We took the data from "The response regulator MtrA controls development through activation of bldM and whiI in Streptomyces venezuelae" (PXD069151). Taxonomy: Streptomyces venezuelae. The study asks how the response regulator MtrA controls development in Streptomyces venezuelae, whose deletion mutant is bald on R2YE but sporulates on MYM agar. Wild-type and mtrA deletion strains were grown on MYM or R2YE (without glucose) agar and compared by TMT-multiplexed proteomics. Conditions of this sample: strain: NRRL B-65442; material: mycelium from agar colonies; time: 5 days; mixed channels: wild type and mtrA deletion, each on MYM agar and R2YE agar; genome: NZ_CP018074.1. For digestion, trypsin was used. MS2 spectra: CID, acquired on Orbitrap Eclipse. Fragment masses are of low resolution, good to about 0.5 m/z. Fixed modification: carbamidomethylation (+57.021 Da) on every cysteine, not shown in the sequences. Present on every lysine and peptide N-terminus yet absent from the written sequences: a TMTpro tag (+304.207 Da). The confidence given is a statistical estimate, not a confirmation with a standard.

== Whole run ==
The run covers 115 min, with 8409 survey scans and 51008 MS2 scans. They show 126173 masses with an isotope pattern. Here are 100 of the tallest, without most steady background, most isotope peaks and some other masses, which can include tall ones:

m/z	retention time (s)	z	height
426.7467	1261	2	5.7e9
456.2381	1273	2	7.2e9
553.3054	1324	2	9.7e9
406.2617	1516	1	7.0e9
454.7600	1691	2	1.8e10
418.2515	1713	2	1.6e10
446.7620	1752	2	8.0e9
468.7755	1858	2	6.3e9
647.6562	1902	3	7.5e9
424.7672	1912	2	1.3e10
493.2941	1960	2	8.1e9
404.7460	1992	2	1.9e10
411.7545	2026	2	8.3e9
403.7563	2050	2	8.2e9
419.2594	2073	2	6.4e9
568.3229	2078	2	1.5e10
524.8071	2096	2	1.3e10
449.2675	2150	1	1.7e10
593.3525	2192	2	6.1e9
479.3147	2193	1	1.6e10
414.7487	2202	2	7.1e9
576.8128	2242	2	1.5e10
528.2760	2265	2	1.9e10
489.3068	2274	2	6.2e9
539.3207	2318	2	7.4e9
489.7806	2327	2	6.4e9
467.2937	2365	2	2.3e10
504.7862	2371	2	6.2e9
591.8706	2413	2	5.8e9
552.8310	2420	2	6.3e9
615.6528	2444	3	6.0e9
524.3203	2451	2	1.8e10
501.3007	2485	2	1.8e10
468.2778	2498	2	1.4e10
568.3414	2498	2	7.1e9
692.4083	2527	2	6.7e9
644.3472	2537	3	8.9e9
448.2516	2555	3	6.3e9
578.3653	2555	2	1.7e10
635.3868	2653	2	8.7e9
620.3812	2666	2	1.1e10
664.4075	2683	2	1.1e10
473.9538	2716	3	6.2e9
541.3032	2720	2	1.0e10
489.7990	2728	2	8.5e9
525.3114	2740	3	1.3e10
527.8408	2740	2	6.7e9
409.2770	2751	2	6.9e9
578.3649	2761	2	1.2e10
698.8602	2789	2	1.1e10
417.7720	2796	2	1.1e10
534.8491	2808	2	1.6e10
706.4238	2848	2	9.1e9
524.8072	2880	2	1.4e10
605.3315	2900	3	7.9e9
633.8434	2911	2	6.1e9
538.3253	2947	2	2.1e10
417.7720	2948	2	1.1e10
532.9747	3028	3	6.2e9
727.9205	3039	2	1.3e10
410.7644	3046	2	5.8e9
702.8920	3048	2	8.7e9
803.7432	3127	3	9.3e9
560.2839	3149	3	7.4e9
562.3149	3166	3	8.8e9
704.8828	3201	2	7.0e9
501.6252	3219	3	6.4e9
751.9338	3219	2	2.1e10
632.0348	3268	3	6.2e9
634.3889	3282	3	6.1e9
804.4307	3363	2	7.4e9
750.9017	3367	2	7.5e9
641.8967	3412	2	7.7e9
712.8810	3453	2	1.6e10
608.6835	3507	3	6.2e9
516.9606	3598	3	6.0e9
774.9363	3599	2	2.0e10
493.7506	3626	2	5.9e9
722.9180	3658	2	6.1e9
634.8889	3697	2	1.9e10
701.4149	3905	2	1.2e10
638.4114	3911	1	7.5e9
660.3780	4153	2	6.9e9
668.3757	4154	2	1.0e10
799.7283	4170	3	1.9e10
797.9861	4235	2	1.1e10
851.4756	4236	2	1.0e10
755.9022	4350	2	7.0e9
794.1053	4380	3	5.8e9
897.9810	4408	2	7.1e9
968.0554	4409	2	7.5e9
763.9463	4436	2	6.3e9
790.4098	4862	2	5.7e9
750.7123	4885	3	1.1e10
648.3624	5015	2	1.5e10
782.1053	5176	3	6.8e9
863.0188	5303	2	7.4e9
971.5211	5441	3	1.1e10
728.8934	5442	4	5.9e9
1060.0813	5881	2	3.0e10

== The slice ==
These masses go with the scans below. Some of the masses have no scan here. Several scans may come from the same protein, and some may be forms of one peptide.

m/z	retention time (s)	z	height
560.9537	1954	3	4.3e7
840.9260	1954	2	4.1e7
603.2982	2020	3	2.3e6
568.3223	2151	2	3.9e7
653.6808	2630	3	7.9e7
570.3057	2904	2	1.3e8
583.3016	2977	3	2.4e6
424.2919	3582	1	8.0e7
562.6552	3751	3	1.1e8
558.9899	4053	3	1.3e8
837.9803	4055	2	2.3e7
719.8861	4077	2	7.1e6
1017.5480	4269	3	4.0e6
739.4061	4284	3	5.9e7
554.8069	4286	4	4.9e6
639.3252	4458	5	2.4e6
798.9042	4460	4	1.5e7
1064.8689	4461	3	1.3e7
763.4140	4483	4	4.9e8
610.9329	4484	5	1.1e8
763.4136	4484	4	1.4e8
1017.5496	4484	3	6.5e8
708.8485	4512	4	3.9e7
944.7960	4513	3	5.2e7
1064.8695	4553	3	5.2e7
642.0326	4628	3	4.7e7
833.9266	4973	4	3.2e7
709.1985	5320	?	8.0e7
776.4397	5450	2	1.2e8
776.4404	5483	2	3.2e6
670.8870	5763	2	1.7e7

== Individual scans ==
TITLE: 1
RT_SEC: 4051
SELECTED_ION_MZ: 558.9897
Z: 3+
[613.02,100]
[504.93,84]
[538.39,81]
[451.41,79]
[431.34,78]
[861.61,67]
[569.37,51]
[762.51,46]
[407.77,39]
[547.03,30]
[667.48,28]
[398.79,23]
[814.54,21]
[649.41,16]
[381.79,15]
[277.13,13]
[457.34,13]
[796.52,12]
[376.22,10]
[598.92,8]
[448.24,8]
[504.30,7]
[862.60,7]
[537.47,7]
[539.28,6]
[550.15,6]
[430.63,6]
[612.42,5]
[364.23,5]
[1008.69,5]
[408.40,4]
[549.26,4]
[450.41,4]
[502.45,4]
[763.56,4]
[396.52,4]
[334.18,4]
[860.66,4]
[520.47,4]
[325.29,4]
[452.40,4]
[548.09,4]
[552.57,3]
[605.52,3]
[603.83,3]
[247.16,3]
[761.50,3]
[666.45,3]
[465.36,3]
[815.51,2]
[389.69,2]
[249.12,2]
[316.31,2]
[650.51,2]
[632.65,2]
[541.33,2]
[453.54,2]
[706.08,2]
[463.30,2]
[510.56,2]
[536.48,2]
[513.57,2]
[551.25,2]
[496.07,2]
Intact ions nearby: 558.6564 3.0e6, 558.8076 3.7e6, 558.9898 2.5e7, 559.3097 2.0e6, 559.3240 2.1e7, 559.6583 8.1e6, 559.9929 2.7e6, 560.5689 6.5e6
Assignment: TGDAIVFESK (99%)
What each peak is: 381.79 b5^2; 407.77 y4^2; 431.34 b6^2; 448.24 y5-H2O^2; 451.41 y1; 452.40 y1 13C; 457.34 y5^2; 504.93 b7^2; 520.47 y2-H2O; 538.39 y2; 539.28 y2 13C; 569.37 b8^2; 613.02 b9^2; 649.41 b4; 650.51 b4 13C; 667.48 y3; 762.51 b5; 763.56 b5 13C; 796.52 y4-H2O; 814.54 y4; 815.51 y4 13C; 861.61 b6; 862.60 b6 13C

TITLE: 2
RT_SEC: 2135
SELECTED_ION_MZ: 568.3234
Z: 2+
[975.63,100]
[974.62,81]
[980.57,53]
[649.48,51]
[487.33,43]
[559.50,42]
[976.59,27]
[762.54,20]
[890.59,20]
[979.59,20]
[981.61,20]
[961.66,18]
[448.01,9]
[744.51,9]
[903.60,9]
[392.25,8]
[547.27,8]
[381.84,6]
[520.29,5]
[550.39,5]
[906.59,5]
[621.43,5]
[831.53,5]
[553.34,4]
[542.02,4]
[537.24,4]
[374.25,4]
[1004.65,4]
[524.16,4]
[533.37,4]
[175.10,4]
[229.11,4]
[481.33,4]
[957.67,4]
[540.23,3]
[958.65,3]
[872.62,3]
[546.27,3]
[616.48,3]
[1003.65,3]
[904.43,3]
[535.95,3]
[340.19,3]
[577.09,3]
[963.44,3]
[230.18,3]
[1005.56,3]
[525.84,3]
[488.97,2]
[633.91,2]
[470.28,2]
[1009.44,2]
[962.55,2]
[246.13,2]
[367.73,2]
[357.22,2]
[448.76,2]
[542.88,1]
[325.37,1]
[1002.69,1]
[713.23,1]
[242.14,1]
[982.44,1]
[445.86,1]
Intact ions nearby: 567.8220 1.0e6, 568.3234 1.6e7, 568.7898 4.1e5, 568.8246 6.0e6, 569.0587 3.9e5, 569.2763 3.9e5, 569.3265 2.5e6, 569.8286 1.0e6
Assignment: SQELQAR (99%)
What each peak is: 175.10 y1; 374.25 y3; 392.25 b1; 470.28 y4-NH3; 487.33 y4; 520.29 b2; 559.50 parent-H2O^2; 616.48 y5; 621.43 a3; 649.48 b3; 744.51 y6; 762.54 b4; 872.62 b5-H2O; 890.59 b5; 961.66 b6; 962.55 b6 13C

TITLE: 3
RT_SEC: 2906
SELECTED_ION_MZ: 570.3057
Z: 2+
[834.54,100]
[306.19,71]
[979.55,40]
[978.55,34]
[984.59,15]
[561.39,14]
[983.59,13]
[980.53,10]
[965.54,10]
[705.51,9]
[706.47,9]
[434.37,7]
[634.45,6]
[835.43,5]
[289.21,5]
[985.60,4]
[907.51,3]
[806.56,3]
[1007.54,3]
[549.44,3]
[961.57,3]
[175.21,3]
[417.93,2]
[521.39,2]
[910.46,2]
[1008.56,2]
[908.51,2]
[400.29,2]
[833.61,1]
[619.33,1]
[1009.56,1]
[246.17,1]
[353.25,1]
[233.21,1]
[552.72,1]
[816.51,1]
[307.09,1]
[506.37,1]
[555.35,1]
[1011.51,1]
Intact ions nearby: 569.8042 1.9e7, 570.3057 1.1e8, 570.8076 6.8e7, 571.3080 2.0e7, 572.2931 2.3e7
Assignment: ESLAEMR (50%) / ESIAEMR (50%)
The sequence fits with Ile and with Leu.
What each peak is (best match): 175.21 y1; 289.21 y2-NH3; 306.19 y2; 434.37 b1; 521.39 b2; 561.39 parent-H2O^2; 634.45 b3; 705.51 b4; 706.47 y6; 806.56 a5; 816.51 b5-H2O; 834.54 b5; 835.43 b5 13C; 965.54 b6

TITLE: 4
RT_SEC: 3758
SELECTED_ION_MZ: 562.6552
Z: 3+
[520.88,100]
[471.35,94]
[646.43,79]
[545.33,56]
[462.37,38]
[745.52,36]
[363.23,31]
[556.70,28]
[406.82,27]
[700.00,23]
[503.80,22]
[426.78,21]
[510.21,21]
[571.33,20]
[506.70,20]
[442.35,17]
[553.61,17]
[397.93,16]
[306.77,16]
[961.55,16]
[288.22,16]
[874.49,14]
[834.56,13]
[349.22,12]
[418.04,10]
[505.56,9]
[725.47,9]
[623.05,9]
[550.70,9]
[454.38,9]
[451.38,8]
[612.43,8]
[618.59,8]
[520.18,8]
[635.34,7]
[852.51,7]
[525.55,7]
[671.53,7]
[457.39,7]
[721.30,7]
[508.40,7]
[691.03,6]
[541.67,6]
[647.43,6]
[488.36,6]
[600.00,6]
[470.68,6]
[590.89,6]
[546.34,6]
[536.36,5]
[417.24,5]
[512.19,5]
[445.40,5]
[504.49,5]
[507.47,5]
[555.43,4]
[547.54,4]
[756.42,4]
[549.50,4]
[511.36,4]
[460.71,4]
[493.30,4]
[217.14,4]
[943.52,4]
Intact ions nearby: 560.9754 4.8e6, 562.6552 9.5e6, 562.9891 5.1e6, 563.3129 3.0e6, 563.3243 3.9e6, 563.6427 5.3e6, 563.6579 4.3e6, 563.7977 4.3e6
Assignment: HLGLSEVTGAELR (99%)
What each peak is: 288.22 y2; 306.77 b3^2; 363.23 b4^2; 406.82 b5^2; 417.24 y3; 442.35 b1; 462.37 b6-H2O^2; 471.35 b6^2; 488.36 y4; 520.88 b7^2; 545.33 y5; 546.34 y5 13C; 555.43 b2; 556.70 parent-H2O^3; 571.33 b8^2; 590.89 b9-H2O^2; 600.00 b9^2; 612.43 b3; 623.05 y12^2; 635.34 b10^2; 646.43 y6; 647.43 y6 13C; 700.00 b11^2; 725.47 b4; 745.52 y7; 756.42 b12^2; 874.49 y8; 943.52 y9-H2O; 961.55 y9

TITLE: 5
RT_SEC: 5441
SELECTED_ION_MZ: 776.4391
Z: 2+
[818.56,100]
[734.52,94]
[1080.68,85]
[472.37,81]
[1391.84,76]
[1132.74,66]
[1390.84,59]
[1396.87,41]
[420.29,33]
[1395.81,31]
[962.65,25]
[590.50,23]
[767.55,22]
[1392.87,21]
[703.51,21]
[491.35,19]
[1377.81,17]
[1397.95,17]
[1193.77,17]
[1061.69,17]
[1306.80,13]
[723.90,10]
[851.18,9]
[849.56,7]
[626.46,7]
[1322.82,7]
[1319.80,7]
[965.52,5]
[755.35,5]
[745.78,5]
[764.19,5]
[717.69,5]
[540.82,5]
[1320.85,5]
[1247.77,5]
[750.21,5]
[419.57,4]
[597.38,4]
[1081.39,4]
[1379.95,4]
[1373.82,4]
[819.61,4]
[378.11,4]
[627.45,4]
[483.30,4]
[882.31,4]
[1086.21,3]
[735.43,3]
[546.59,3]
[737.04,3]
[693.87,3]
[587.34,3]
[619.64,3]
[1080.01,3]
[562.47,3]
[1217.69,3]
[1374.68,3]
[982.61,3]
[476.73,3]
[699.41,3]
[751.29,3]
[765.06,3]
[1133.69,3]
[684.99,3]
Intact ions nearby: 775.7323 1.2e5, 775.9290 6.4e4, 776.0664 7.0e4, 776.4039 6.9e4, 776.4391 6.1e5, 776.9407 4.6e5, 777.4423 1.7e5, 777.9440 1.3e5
Assignment: DAVLDFDLIAR (99%)
What each peak is: 420.29 b1; 472.37 y4; 491.35 b2; 562.47 a3; 590.50 b3; 703.51 b4; 734.52 y6; 735.43 y6 13C; 767.55 parent-H2O^2; 818.56 b5; 819.61 b5 13C; 849.56 y7; 962.65 y8; 965.52 b6; 1061.69 y9; 1080.68 b7; 1132.74 y10; 1133.69 y10 13C; 1193.77 b8; 1306.80 b9; 1377.81 b10

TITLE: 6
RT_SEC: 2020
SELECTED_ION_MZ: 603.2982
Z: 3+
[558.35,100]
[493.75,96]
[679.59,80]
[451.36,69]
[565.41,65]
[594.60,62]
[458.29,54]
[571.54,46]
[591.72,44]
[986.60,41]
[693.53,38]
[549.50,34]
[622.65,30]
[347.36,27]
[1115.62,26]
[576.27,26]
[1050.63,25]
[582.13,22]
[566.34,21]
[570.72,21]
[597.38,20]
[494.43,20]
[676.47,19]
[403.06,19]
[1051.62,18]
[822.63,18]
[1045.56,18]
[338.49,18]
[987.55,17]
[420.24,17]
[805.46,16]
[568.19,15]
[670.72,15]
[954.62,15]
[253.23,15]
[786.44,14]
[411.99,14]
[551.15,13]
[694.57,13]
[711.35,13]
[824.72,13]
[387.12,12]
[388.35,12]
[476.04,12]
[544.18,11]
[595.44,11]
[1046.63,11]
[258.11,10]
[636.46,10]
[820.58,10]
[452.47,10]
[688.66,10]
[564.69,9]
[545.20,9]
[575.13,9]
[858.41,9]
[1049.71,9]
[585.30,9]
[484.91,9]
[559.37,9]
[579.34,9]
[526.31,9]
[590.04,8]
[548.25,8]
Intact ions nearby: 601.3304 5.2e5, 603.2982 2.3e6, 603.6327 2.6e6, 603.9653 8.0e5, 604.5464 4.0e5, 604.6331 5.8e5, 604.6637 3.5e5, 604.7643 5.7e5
Assignment: DSGM[+15.9949]M[+15.9949]GAEQNK (99%)
What each peak is: 411.99 y4^2; 420.24 b1; 451.36 y1; 452.47 y1 13C; 458.29 b6^2; 476.04 y6^2; 484.91 b7-H2O^2; 493.75 b7^2; 549.50 y7^2; 558.35 b8^2; 565.41 y2; 566.34 y2 13C; 622.65 b9^2 or y8^2; 676.47 y3-NH3; 679.59 b10^2; 693.53 y3; 694.57 y3 13C; 711.35 b4; 822.63 y4; 858.41 b5; 986.60 b7; 987.55 b7 13C; 1115.62 b8

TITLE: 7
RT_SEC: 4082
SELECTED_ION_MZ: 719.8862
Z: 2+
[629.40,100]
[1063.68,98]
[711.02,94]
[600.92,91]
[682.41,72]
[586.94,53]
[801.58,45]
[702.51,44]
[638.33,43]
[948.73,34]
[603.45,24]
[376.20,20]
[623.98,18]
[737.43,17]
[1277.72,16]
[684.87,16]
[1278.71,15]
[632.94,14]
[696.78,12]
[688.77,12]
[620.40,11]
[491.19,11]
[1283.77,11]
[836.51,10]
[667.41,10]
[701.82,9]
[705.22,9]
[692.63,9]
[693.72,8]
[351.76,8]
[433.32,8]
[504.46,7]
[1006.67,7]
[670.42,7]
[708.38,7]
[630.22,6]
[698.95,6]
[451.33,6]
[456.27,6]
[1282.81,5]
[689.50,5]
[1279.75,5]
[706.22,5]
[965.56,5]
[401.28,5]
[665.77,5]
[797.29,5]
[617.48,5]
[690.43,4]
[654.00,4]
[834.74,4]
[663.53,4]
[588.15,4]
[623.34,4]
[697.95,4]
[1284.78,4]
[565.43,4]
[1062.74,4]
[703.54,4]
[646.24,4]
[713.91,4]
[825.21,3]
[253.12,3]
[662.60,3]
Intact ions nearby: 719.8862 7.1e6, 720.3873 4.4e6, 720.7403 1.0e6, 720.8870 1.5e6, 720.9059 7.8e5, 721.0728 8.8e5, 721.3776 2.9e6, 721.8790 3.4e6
Assignment: QAVVVFDHGY (99%)
What each peak is: 376.20 y3; 433.32 b1; 491.19 y4; 504.46 b2; 600.92 b8^2; 603.45 b3; 620.40 y5-H2O or b9-H2O^2; 629.40 b9^2; 638.33 y5; 702.51 b4; 703.54 b4 13C; 711.02 parent-H2O^2; 737.43 y6; 801.58 b5; 836.51 y7; 948.73 b6; 1006.67 y9; 1063.68 b7

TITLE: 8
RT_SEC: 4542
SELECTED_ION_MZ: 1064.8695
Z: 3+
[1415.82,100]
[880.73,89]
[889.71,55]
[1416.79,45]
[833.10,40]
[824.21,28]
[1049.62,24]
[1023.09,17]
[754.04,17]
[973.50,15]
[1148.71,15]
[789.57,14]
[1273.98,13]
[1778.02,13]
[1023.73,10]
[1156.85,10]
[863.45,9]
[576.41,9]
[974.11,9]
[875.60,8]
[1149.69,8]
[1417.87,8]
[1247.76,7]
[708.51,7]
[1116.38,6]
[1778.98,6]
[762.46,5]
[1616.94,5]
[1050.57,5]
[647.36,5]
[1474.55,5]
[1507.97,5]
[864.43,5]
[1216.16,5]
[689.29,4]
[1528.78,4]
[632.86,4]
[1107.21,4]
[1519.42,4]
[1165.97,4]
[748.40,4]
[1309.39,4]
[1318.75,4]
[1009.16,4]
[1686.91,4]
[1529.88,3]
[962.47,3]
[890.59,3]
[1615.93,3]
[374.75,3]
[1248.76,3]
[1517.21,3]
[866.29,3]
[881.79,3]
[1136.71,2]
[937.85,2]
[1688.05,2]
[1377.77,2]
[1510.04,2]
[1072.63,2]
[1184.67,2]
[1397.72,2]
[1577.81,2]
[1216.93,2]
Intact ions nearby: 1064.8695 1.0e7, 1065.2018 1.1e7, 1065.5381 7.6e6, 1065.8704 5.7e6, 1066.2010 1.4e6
Assignment: RDGDTASEQLEASLPAVVSVTDQSGEAR (99%)
What each peak is: 374.75 b4^2; 576.41 b2; 632.86 b9^2; 647.36 y6; 708.51 y14^2; 748.40 b4; 754.04 b11^2; 762.46 y7; 789.57 b12^2; 824.21 b13-H2O^2; 833.10 b13^2; 863.45 y8; 864.43 y8 13C; 880.73 b14-H2O^2; 889.71 b14^2; 962.47 y9; 973.50 b16^2; 1023.09 b17^2; 1049.62 y10; 1050.57 y10 13C; 1072.63 b18^2; 1107.21 b19-H2O^2; 1116.38 b19^2; 1136.71 b8; 1148.71 y11; 1149.69 y11 13C; 1156.85 b20-H2O^2; 1165.97 b20^2; 1216.16 b21^2; 1247.76 y12; 1248.76 y12 13C; 1273.98 b22^2; 1309.39 y26^2; 1318.75 y13; 1377.77 b10; 1415.82 y14; 1416.79 y14 13C; 1474.55 b26^2; 1510.04 b27^2; 1528.78 y15; 1529.88 y15 13C; 1577.81 b12; 1615.93 y16; 1686.91 y17; 1688.05 y17 13C; 1778.02 b14; 1778.98 b14 13C

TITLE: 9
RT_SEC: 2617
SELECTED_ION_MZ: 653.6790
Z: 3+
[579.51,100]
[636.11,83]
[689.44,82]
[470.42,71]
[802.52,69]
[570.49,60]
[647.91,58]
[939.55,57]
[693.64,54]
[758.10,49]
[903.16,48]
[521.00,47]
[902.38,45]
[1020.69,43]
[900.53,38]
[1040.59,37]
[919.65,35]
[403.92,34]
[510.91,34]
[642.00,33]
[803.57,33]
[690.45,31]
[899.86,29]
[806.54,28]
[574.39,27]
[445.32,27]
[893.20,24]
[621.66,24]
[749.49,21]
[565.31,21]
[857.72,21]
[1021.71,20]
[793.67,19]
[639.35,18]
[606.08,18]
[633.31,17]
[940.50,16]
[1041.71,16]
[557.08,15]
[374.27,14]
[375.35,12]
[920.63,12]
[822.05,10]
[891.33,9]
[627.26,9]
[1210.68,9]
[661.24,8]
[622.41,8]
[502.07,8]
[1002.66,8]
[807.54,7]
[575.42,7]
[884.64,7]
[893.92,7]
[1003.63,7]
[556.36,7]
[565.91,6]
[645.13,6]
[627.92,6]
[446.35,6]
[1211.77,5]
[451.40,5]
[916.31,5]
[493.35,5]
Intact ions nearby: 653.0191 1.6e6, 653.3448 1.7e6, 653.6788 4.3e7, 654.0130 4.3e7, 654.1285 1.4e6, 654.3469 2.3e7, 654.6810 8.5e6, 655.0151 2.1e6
Assignment: STQQGLTHIDEAGAAR (99%)
What each peak is: 374.27 y4; 445.32 y5; 446.35 y5 13C; 470.42 y9^2; 493.35 b2; 521.00 y10^2; 556.36 y6-H2O; 574.39 y6; 575.42 y6 13C; 579.51 b8^2; 606.08 y12^2; 636.11 b9^2; 647.91 parent-H2O^3; 689.44 y7; 690.45 y7 13C; 693.64 b10^2; 749.49 b4; 758.10 b11^2; 793.67 b12^2; 802.52 y8; 803.57 y8 13C; 806.54 b5; 807.54 b5 13C; 822.05 b13^2; 857.72 b14^2; 893.20 b15^2; 919.65 b6; 920.63 b6 13C; 939.55 y9; 940.50 y9 13C; 1002.66 b7-H2O; 1020.69 b7; 1021.71 b7 13C; 1040.59 y10; 1041.71 y10 13C; 1210.68 y12; 1211.77 y12 13C

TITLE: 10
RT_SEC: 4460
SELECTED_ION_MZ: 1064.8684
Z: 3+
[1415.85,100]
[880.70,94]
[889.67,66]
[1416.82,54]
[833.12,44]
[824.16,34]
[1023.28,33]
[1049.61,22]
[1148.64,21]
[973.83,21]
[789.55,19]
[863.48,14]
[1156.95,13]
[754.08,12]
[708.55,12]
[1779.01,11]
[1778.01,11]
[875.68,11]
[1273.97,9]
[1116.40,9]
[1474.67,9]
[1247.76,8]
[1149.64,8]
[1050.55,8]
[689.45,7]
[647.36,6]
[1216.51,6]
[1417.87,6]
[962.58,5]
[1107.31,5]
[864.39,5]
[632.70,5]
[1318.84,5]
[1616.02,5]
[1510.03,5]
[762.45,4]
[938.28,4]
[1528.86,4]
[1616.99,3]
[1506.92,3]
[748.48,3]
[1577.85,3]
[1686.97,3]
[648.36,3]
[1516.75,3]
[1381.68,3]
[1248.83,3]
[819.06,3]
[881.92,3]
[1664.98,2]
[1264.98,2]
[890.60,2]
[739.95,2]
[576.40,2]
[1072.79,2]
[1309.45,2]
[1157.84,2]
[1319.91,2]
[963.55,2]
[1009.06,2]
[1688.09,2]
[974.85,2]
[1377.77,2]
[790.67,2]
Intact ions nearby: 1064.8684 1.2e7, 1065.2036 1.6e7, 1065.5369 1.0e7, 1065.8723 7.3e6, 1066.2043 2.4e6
Same precursor as scan 8. Shared peaks include that scan's y12, y13, y14, y14^2, y15, y16, y17 and y26^2.
Assignment: RDGDTASEQLEASLPAVVSVTDQSGEAR (99%)
What each peak is: 576.40 b2; 647.36 y6; 648.36 y6 13C; 689.45 b10^2; 708.55 y14^2; 748.48 b4; 754.08 b11^2; 762.45 y7; 789.55 b12^2; 824.16 b13-H2O^2; 833.12 b13^2; 863.48 y8; 864.39 y8 13C; 880.70 b14-H2O^2; 889.67 b14^2; 938.28 b15^2; 962.58 y9; 963.55 y9 13C; 973.83 b16^2; 1023.28 b17^2; 1049.61 y10; 1050.55 y10 13C; 1072.79 b18^2; 1107.31 b19-H2O^2; 1116.40 b19^2; 1148.64 y11; 1149.64 y11 13C; 1156.95 b20-H2O^2; 1216.51 b21^2; 1247.76 y12; 1248.83 y12 13C; 1273.97 b22^2; 1309.45 y26^2; 1318.84 y13; 1319.91 y13 13C; 1377.77 b10; 1415.85 y14; 1416.82 y14 13C; 1474.67 b26^2; 1506.92 b11; 1510.03 b27^2; 1528.86 y15; 1577.85 b12; 1616.02 y16; 1616.99 y16 13C; 1664.98 b13; 1686.97 y17; 1688.09 y17 13C; 1778.01 b14; 1779.01 b14 13C

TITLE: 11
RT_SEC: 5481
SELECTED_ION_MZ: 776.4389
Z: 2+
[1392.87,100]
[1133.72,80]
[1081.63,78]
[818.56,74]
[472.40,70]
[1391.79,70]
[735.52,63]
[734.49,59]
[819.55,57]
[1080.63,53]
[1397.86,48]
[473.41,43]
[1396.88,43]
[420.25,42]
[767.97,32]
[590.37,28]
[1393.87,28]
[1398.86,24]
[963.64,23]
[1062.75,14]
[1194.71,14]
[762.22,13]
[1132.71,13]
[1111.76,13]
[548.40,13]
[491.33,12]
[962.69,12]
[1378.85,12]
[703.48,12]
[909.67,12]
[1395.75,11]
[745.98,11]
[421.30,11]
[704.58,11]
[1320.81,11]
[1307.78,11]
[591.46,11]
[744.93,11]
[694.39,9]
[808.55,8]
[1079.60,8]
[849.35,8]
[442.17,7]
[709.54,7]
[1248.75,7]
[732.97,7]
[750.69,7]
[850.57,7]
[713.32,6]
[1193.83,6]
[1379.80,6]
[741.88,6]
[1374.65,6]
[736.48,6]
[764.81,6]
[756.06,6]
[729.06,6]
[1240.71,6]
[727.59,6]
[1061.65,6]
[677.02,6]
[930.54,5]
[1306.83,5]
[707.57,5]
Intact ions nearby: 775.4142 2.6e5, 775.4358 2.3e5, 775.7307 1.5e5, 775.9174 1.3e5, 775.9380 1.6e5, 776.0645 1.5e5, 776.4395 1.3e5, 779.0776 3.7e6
Same precursor as scan 5. Shared peaks include scan 5's b7, b8, b9, y4, y6, y8, y9 and y10.
Assignment: DAVLDFDLIAR (99%)
What each peak is: 420.25 b1; 421.30 b1 13C; 472.40 y4; 491.33 b2; 590.37 b3; 591.46 b3 13C; 703.48 b4; 734.49 y6; 818.56 b5; 962.69 y8; 1061.65 y9; 1080.63 b7; 1132.71 y10; 1193.83 b8; 1306.83 b9

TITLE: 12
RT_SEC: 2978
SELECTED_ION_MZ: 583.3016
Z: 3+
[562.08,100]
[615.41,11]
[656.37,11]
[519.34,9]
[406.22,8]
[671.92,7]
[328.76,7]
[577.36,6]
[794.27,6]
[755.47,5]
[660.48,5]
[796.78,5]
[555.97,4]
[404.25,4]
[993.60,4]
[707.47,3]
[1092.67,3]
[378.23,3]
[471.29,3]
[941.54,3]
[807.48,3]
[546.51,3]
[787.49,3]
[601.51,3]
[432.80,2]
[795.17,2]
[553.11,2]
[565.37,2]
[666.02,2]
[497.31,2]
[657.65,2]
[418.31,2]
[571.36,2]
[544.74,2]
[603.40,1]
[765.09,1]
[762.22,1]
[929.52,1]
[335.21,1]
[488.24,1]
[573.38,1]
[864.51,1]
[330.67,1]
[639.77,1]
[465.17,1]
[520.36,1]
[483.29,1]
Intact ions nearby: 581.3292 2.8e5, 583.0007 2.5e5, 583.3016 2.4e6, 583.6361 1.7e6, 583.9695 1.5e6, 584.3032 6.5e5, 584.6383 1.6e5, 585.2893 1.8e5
Assignment: IGAGGM[+15.9949]GEVHLACR (99%)
What each peak is: 328.76 y5^2; 378.23 y6^2; 406.22 y3; 432.80 b7^2; 471.29 y8^2; 497.31 b8^2; 519.34 y4; 520.36 y4 13C; 546.51 b3; 603.40 b4; 615.41 b10^2; 656.37 y5; 660.48 b5; 666.02 y13^2; 671.92 b11^2; 707.47 b12^2; 755.47 y6; 787.49 b13^2; 807.48 b6; 864.51 b7; 941.54 y8; 993.60 b8; 1092.67 b9

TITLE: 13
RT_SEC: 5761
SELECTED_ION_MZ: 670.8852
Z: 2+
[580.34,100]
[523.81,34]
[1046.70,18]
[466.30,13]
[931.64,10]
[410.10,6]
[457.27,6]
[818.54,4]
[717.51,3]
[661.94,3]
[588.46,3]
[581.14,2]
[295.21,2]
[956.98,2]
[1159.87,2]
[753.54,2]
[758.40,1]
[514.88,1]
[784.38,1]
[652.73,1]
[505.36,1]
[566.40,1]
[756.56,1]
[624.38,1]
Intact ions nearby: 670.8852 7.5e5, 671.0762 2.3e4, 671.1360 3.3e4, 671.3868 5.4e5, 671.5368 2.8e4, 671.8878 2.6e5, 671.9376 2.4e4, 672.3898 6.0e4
Assignment: LGIETIDLY (99%)
What each peak is: 295.21 y2; 410.10 y3; 457.27 b2-H2O; 505.36 y4-H2O; 588.46 b3; 661.94 parent-H2O^2; 717.51 b4; 818.54 b5; 931.64 b6; 1046.70 b7

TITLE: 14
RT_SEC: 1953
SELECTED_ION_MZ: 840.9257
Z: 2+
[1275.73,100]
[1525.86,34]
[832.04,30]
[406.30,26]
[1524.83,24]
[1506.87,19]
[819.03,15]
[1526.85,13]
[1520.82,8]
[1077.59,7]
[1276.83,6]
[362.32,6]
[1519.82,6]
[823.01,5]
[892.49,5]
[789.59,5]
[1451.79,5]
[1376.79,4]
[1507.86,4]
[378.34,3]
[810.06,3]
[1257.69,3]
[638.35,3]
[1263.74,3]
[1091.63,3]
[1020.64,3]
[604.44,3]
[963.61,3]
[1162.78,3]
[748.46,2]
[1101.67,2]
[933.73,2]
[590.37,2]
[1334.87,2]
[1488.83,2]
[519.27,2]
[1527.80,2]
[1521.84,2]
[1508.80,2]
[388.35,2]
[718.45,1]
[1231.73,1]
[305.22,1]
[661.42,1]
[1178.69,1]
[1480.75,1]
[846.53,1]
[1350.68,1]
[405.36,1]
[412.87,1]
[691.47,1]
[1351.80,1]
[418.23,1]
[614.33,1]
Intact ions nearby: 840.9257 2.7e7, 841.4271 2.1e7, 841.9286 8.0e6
Assignment: TPTGGAGSGTATAGDR (99%)
What each peak is: 378.34 a1; 406.30 b1; 590.37 y6; 604.44 b3; 638.35 y15^2; 661.42 b4; 718.45 b5; 748.46 y8; 789.59 b6; 832.04 parent-H2O^2; 846.53 b7; 892.49 y10; 933.73 b8; 963.61 y11; 1020.64 y12; 1077.59 y13; 1091.63 b10; 1162.78 b11; 1257.69 y15-H2O; 1263.74 b12; 1275.73 y15; 1276.83 y15 13C; 1488.83 b15-H2O; 1506.87 b15; 1507.86 b15 13C

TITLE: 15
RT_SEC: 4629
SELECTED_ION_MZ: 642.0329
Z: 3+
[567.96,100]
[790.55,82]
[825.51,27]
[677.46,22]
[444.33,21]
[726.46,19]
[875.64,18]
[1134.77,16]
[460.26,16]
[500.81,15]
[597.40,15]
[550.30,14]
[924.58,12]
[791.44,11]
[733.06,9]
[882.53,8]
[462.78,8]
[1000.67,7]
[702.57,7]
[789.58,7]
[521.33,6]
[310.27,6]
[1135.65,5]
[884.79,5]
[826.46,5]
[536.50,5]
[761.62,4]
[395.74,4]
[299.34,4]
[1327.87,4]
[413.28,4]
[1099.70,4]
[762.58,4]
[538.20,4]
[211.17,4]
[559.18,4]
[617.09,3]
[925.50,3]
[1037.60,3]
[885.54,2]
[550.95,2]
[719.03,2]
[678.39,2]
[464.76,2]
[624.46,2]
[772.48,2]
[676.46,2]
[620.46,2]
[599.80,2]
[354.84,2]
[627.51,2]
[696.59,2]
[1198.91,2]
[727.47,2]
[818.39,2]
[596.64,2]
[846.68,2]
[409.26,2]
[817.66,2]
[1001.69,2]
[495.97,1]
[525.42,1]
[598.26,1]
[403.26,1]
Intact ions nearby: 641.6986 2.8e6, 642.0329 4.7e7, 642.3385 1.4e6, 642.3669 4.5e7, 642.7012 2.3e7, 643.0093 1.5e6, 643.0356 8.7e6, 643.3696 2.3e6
Assignment: TDVGLPLVVEHGLDR (99%)
What each peak is: 299.34 y5^2; 403.26 y3; 413.28 y7^2; 444.33 b6^2; 460.26 y4; 500.81 b7^2; 521.33 b2; 550.30 b8^2; 567.96 y10^2; 597.40 y5; 598.26 y5 13C; 620.46 b3; 624.46 y11^2; 677.46 b4; 678.39 b4 13C; 702.57 y13^2; 726.46 y6; 727.47 y6 13C; 733.06 b11^2; 761.62 b12^2; 772.48 b5-H2O; 790.55 b5; 791.44 b5 13C; 825.51 y7; 826.46 y7 13C; 875.64 b14^2; 924.58 y8; 925.50 y8 13C; 1000.67 b7; 1001.69 b7 13C; 1037.60 y9; 1099.70 b8; 1134.77 y10; 1135.65 y10 13C; 1198.91 b9; 1327.87 b10

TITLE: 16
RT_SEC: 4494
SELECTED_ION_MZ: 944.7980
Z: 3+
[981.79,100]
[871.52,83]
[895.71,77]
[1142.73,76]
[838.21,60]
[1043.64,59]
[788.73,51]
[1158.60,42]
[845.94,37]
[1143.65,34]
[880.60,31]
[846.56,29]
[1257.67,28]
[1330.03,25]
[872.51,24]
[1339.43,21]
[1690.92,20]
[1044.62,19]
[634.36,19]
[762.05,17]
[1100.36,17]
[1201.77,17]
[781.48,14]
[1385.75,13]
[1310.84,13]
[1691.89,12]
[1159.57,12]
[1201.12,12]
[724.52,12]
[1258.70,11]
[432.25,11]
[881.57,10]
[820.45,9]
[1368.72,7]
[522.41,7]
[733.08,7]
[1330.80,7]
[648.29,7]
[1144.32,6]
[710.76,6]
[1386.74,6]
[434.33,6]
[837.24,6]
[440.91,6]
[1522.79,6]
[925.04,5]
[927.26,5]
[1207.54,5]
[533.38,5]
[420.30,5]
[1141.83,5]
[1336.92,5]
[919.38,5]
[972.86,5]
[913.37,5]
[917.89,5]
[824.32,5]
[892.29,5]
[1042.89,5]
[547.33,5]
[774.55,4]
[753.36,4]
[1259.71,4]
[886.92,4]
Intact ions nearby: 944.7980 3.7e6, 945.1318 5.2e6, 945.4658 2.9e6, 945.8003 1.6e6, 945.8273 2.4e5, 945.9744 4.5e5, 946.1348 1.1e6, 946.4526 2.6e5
Assignment: DVDFVYVPAHQVDGDPLNDAADR (99%)
What each peak is: 420.30 b1; 432.25 y4; 547.33 y5; 634.36 b3; 724.52 b10^2; 762.05 y14^2; 774.55 y7; 781.48 b4; 788.73 b11^2; 838.21 b12^2; 845.94 y16^2; 871.52 y8; 872.51 y8 13C; 880.60 b5; 881.57 b5 13C; 895.71 y17^2 or b13^2; 981.79 b15^2; 1043.64 b6 or y10; 1100.36 y20^2; 1142.73 b7; 1158.60 y11; 1159.57 y11 13C; 1201.12 b19^2; 1257.67 y12; 1258.70 y12 13C; 1310.84 b9; 1330.03 b22^2; 1368.72 y13-NH3; 1385.75 y13; 1386.74 y13 13C; 1522.79 y14; 1690.92 y16; 1691.89 y16 13C

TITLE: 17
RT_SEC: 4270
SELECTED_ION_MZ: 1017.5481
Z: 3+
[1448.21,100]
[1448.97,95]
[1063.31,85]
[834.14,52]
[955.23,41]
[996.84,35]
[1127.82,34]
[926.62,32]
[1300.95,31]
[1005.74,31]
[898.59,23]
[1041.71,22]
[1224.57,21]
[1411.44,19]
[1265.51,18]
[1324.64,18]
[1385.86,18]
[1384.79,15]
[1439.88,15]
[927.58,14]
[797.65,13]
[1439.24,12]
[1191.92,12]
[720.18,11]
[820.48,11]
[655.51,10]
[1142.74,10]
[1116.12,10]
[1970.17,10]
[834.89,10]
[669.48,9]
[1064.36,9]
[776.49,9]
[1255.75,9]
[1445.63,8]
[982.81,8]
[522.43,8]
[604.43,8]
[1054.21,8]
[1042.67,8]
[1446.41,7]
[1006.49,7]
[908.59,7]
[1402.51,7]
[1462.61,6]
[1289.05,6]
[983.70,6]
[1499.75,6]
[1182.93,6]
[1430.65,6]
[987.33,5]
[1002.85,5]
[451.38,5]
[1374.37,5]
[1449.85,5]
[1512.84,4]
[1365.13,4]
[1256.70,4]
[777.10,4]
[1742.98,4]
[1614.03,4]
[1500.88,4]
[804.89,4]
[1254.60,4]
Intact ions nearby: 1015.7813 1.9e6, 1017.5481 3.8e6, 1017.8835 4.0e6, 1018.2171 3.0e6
Assignment: VAESEGKELDELTDEQFAK (99%)
What each peak is: 451.38 y1; 522.43 y2; 604.43 b3; 655.51 b7^2; 669.48 y3; 720.18 b8^2; 776.49 b9^2; 797.65 y4; 820.48 b5; 834.14 b10^2; 898.59 b11^2; 908.59 y5-H2O; 926.62 y5; 927.58 y5 13C; 955.23 b12^2; 996.84 b13-H2O^2; 1005.74 b13^2; 1041.71 y6; 1042.67 y6 13C; 1054.21 b14-H2O^2; 1063.31 b14^2; 1116.12 y14^2; 1127.82 b15^2; 1142.74 y7; 1182.93 b16-H2O^2; 1191.92 b16^2; 1224.57 y16^2; 1255.75 y8; 1256.70 y8 13C; 1265.51 b17^2; 1289.05 y17^2; 1300.95 b18^2; 1324.64 y18^2; 1384.79 y9; 1499.75 y10; 1500.88 y10 13C

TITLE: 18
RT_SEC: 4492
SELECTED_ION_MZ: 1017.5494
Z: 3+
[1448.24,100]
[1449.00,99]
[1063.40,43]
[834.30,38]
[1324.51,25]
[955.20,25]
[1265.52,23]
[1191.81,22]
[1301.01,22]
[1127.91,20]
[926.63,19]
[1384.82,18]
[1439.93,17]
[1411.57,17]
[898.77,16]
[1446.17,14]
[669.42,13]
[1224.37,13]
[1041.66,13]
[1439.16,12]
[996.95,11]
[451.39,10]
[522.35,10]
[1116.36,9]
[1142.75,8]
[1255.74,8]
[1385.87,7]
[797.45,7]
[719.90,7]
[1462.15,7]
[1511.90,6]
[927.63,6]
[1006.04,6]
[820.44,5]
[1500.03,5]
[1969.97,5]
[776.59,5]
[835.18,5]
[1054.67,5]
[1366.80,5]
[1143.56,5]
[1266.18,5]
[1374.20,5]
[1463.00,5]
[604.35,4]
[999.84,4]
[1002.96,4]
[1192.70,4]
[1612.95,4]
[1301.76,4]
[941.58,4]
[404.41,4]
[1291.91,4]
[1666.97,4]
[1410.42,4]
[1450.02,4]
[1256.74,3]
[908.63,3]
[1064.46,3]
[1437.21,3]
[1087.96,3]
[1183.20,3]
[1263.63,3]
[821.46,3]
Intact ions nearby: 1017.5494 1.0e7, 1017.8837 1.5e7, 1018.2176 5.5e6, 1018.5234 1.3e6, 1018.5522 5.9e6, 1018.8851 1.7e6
Same precursor as scan 17, but 4 min later. The peaks in common include scan 17's y5, y6, y7, y8, y9, y14^2, y16^2 and y18^2.
Assignment: VAESEGKELDELTDEQFAK (99%)
What each peak is: 404.41 b1; 451.39 y1; 522.35 y2; 604.35 b3; 669.42 y3; 776.59 b9^2; 797.45 y4; 820.44 b5; 821.46 b5 13C; 834.30 b10^2; 898.77 b11^2; 908.63 y5-H2O; 926.63 y5; 927.63 y5 13C; 955.20 b12^2; 996.95 b13-H2O^2 or b13-NH3^2; 1041.66 y6; 1063.40 b14^2; 1087.96 y13^2; 1116.36 y14^2; 1127.91 b15^2; 1142.75 y7; 1143.56 y7 13C; 1191.81 b16^2; 1224.37 y16^2; 1255.74 y8; 1256.74 y8 13C; 1265.52 b17^2; 1301.01 b18^2; 1324.51 y18^2; 1366.80 y9-H2O; 1384.82 y9; 1385.87 y9 13C; 1612.95 y11; 1666.97 b10

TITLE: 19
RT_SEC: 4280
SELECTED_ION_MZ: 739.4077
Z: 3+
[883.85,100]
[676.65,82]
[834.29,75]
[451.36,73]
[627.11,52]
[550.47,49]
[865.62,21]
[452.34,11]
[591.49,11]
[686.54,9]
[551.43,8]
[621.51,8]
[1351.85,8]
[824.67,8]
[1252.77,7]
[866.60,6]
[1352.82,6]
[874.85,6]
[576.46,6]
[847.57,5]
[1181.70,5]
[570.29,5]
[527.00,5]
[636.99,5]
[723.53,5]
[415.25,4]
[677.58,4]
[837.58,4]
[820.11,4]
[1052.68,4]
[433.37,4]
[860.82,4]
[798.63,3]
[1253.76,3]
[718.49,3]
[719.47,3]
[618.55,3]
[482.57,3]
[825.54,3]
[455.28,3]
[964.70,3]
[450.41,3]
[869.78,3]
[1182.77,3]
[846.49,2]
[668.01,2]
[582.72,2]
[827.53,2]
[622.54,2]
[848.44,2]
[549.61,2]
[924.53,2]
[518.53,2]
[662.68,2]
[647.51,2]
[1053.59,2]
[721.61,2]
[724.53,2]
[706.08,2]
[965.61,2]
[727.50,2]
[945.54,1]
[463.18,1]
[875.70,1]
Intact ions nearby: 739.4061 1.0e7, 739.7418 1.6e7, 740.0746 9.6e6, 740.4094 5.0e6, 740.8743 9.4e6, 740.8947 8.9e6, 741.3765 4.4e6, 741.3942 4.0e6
Assignment: SALFNSGAEAVEN[+0.9840]AVK (95%)
What each peak is: 451.36 y1; 452.34 y1 13C; 527.00 b8^2; 550.47 y2; 551.43 y2 13C; 576.46 b3; 591.49 b9^2; 621.51 y3; 622.54 y3 13C; 627.11 b10^2; 676.65 b11^2; 718.49 y4-H2O; 723.53 b4; 724.53 b4 13C; 798.63 b13^2; 834.29 b14^2; 837.58 b5; 847.57 y5-H2O; 848.44 y5-H2O 13C; 865.62 y5; 866.60 y5 13C; 883.85 b15^2; 964.70 y6; 965.61 y6 13C; 1052.68 b8; 1053.59 b8 13C; 1181.70 b9; 1182.77 b9 13C; 1252.77 b10; 1253.76 b10 13C; 1351.85 b11; 1352.82 b11 13C

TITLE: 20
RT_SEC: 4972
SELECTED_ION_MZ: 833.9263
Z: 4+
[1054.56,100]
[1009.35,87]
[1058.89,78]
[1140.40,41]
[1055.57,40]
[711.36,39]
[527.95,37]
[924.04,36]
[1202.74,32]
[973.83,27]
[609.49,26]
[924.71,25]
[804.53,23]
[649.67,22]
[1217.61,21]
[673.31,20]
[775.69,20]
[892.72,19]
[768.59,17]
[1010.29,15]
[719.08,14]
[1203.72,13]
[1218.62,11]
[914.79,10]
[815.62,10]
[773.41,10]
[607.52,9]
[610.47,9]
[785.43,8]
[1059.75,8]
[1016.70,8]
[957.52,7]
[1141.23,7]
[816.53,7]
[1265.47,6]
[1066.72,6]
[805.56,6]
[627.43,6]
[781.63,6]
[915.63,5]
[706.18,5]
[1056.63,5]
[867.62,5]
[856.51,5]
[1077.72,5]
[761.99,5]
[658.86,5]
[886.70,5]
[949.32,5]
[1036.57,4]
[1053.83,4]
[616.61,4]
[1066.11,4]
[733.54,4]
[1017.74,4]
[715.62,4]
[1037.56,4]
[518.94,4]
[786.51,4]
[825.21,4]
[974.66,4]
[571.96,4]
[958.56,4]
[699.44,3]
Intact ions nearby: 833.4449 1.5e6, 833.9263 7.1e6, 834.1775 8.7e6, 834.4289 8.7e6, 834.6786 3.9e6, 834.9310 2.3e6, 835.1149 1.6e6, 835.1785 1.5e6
Assignment: LEVSVPDGDPHVPSLVAVYPTNDWHER (99%)
What each peak is: 527.95 y8^2; 627.43 y4; 733.54 b4; 775.69 b12^2; 804.53 a5; 856.51 y6; 892.72 y15^2; 924.04 b15^2; 957.52 y7; 958.56 y7 13C; 973.83 b16^2; 1009.35 b17^2; 1054.56 y8; 1055.57 y8 13C; 1058.89 b18^2 or y18^2; 1140.40 b19^2; 1202.74 y21^2; 1217.61 y9; 1218.62 y9 13C

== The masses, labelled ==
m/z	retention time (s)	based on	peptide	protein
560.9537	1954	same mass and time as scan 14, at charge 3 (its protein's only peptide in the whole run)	TPTGGAGSGTATAGDR	MerR family transcriptional regulator (A0A5P2B033) (rests on one peptide)
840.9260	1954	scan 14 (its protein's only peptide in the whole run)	TPTGGAGSGTATAGDR	MerR family transcriptional regulator (A0A5P2B033) (rests on one peptide)
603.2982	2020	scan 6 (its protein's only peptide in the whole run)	DSGM[+15.9949]M[+15.9949]GAEQNK	mshB (rests on one peptide)
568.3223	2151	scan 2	SQELQAR	gabT
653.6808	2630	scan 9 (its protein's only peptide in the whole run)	STQQGLTHIDEAGAAR	moaC (rests on one peptide)
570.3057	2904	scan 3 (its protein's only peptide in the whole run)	ESLAEMR (I or L uncertain)	histidine kinase (A0A5P2AXP0) (rests on one peptide)
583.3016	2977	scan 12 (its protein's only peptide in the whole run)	IGAGGM[+15.9949]GEVHLACR	Protein kinase domain-containing protein (A0A5P2APH7) (rests on one peptide)
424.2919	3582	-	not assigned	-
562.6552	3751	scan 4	HLGLSEVTGAELR	Aldo/keto reductase (A0A5P2DB39)
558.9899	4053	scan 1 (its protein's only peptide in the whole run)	TGDAIVFESK	Class E sortase (A0A5P2AS45) (rests on one peptide)
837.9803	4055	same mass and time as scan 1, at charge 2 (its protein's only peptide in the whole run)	TGDAIVFESK	Class E sortase (A0A5P2AS45) (rests on one peptide)
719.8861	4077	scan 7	QAVVVFDHGY	gabT
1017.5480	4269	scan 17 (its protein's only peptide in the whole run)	VAESEGKELDELTDEQFAK	argH (rests on one peptide)
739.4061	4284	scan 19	SALFNSGAEAVEN[+0.9840]AVK	gabT
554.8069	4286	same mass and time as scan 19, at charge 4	SALFNSGAEAVEN[+0.9840]AVK	gabT
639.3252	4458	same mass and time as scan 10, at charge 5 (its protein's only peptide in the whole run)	RDGDTASEQLEASLPAVVSVTDQSGEAR	Electron transfer flavoprotein subunit beta (A0A5P2CD05) (rests on one peptide)
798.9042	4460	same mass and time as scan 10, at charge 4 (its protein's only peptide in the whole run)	RDGDTASEQLEASLPAVVSVTDQSGEAR	Electron transfer flavoprotein subunit beta (A0A5P2CD05) (rests on one peptide)
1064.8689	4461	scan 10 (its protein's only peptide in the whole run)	RDGDTASEQLEASLPAVVSVTDQSGEAR	Electron transfer flavoprotein subunit beta (A0A5P2CD05) (rests on one peptide)
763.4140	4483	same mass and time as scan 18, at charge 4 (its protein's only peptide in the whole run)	VAESEGKELDELTDEQFAK	argH (rests on one peptide)
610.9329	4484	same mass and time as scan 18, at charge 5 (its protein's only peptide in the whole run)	VAESEGKELDELTDEQFAK	argH (rests on one peptide)
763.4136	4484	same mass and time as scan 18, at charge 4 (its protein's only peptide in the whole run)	VAESEGKELDELTDEQFAK	argH (rests on one peptide)
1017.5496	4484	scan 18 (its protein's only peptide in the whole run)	VAESEGKELDELTDEQFAK	argH (rests on one peptide)
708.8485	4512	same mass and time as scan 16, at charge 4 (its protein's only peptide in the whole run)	DVDFVYVPAHQVDGDPLNDAADR	rnhA (rests on one peptide)
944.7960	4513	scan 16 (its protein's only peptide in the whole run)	DVDFVYVPAHQVDGDPLNDAADR	rnhA (rests on one peptide)
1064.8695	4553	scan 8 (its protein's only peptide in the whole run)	RDGDTASEQLEASLPAVVSVTDQSGEAR	Electron transfer flavoprotein subunit beta (A0A5P2CD05) (rests on one peptide)
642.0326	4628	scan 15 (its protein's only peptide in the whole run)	TDVGLPLVVEHGLDR	AraC family transcriptional regulator (A0A5P2ASZ1) (rests on one peptide)
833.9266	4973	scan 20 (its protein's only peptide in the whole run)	LEVSVPDGDPHVPSLVAVYPTNDWHER	nuoC (rests on one peptide)
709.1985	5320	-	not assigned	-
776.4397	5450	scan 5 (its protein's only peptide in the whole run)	DAVLDFDLIAR	Fructose-bisphosphate aldolase (A0A5P2AIX1) (rests on one peptide)
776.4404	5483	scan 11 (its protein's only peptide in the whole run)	DAVLDFDLIAR	Fructose-bisphosphate aldolase (A0A5P2AIX1) (rests on one peptide)
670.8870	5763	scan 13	LGIETIDLY	Aldo/keto reductase (A0A5P2DB39)

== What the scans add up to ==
- Scans 2, 7 and 19: 3 peptides of 4-aminobutyrate aminotransferase (gabT, A0A5P2DUG3). These scans cover residues 19-25, 120-135 and 144-153 of its 448 residues.
- Scans 4 and 13: 2 peptides of Aldo/keto reductase (DEJ50_23275, A0A5P2DB39). These scans cover residues 130-138 and 167-179 of its 349 residues.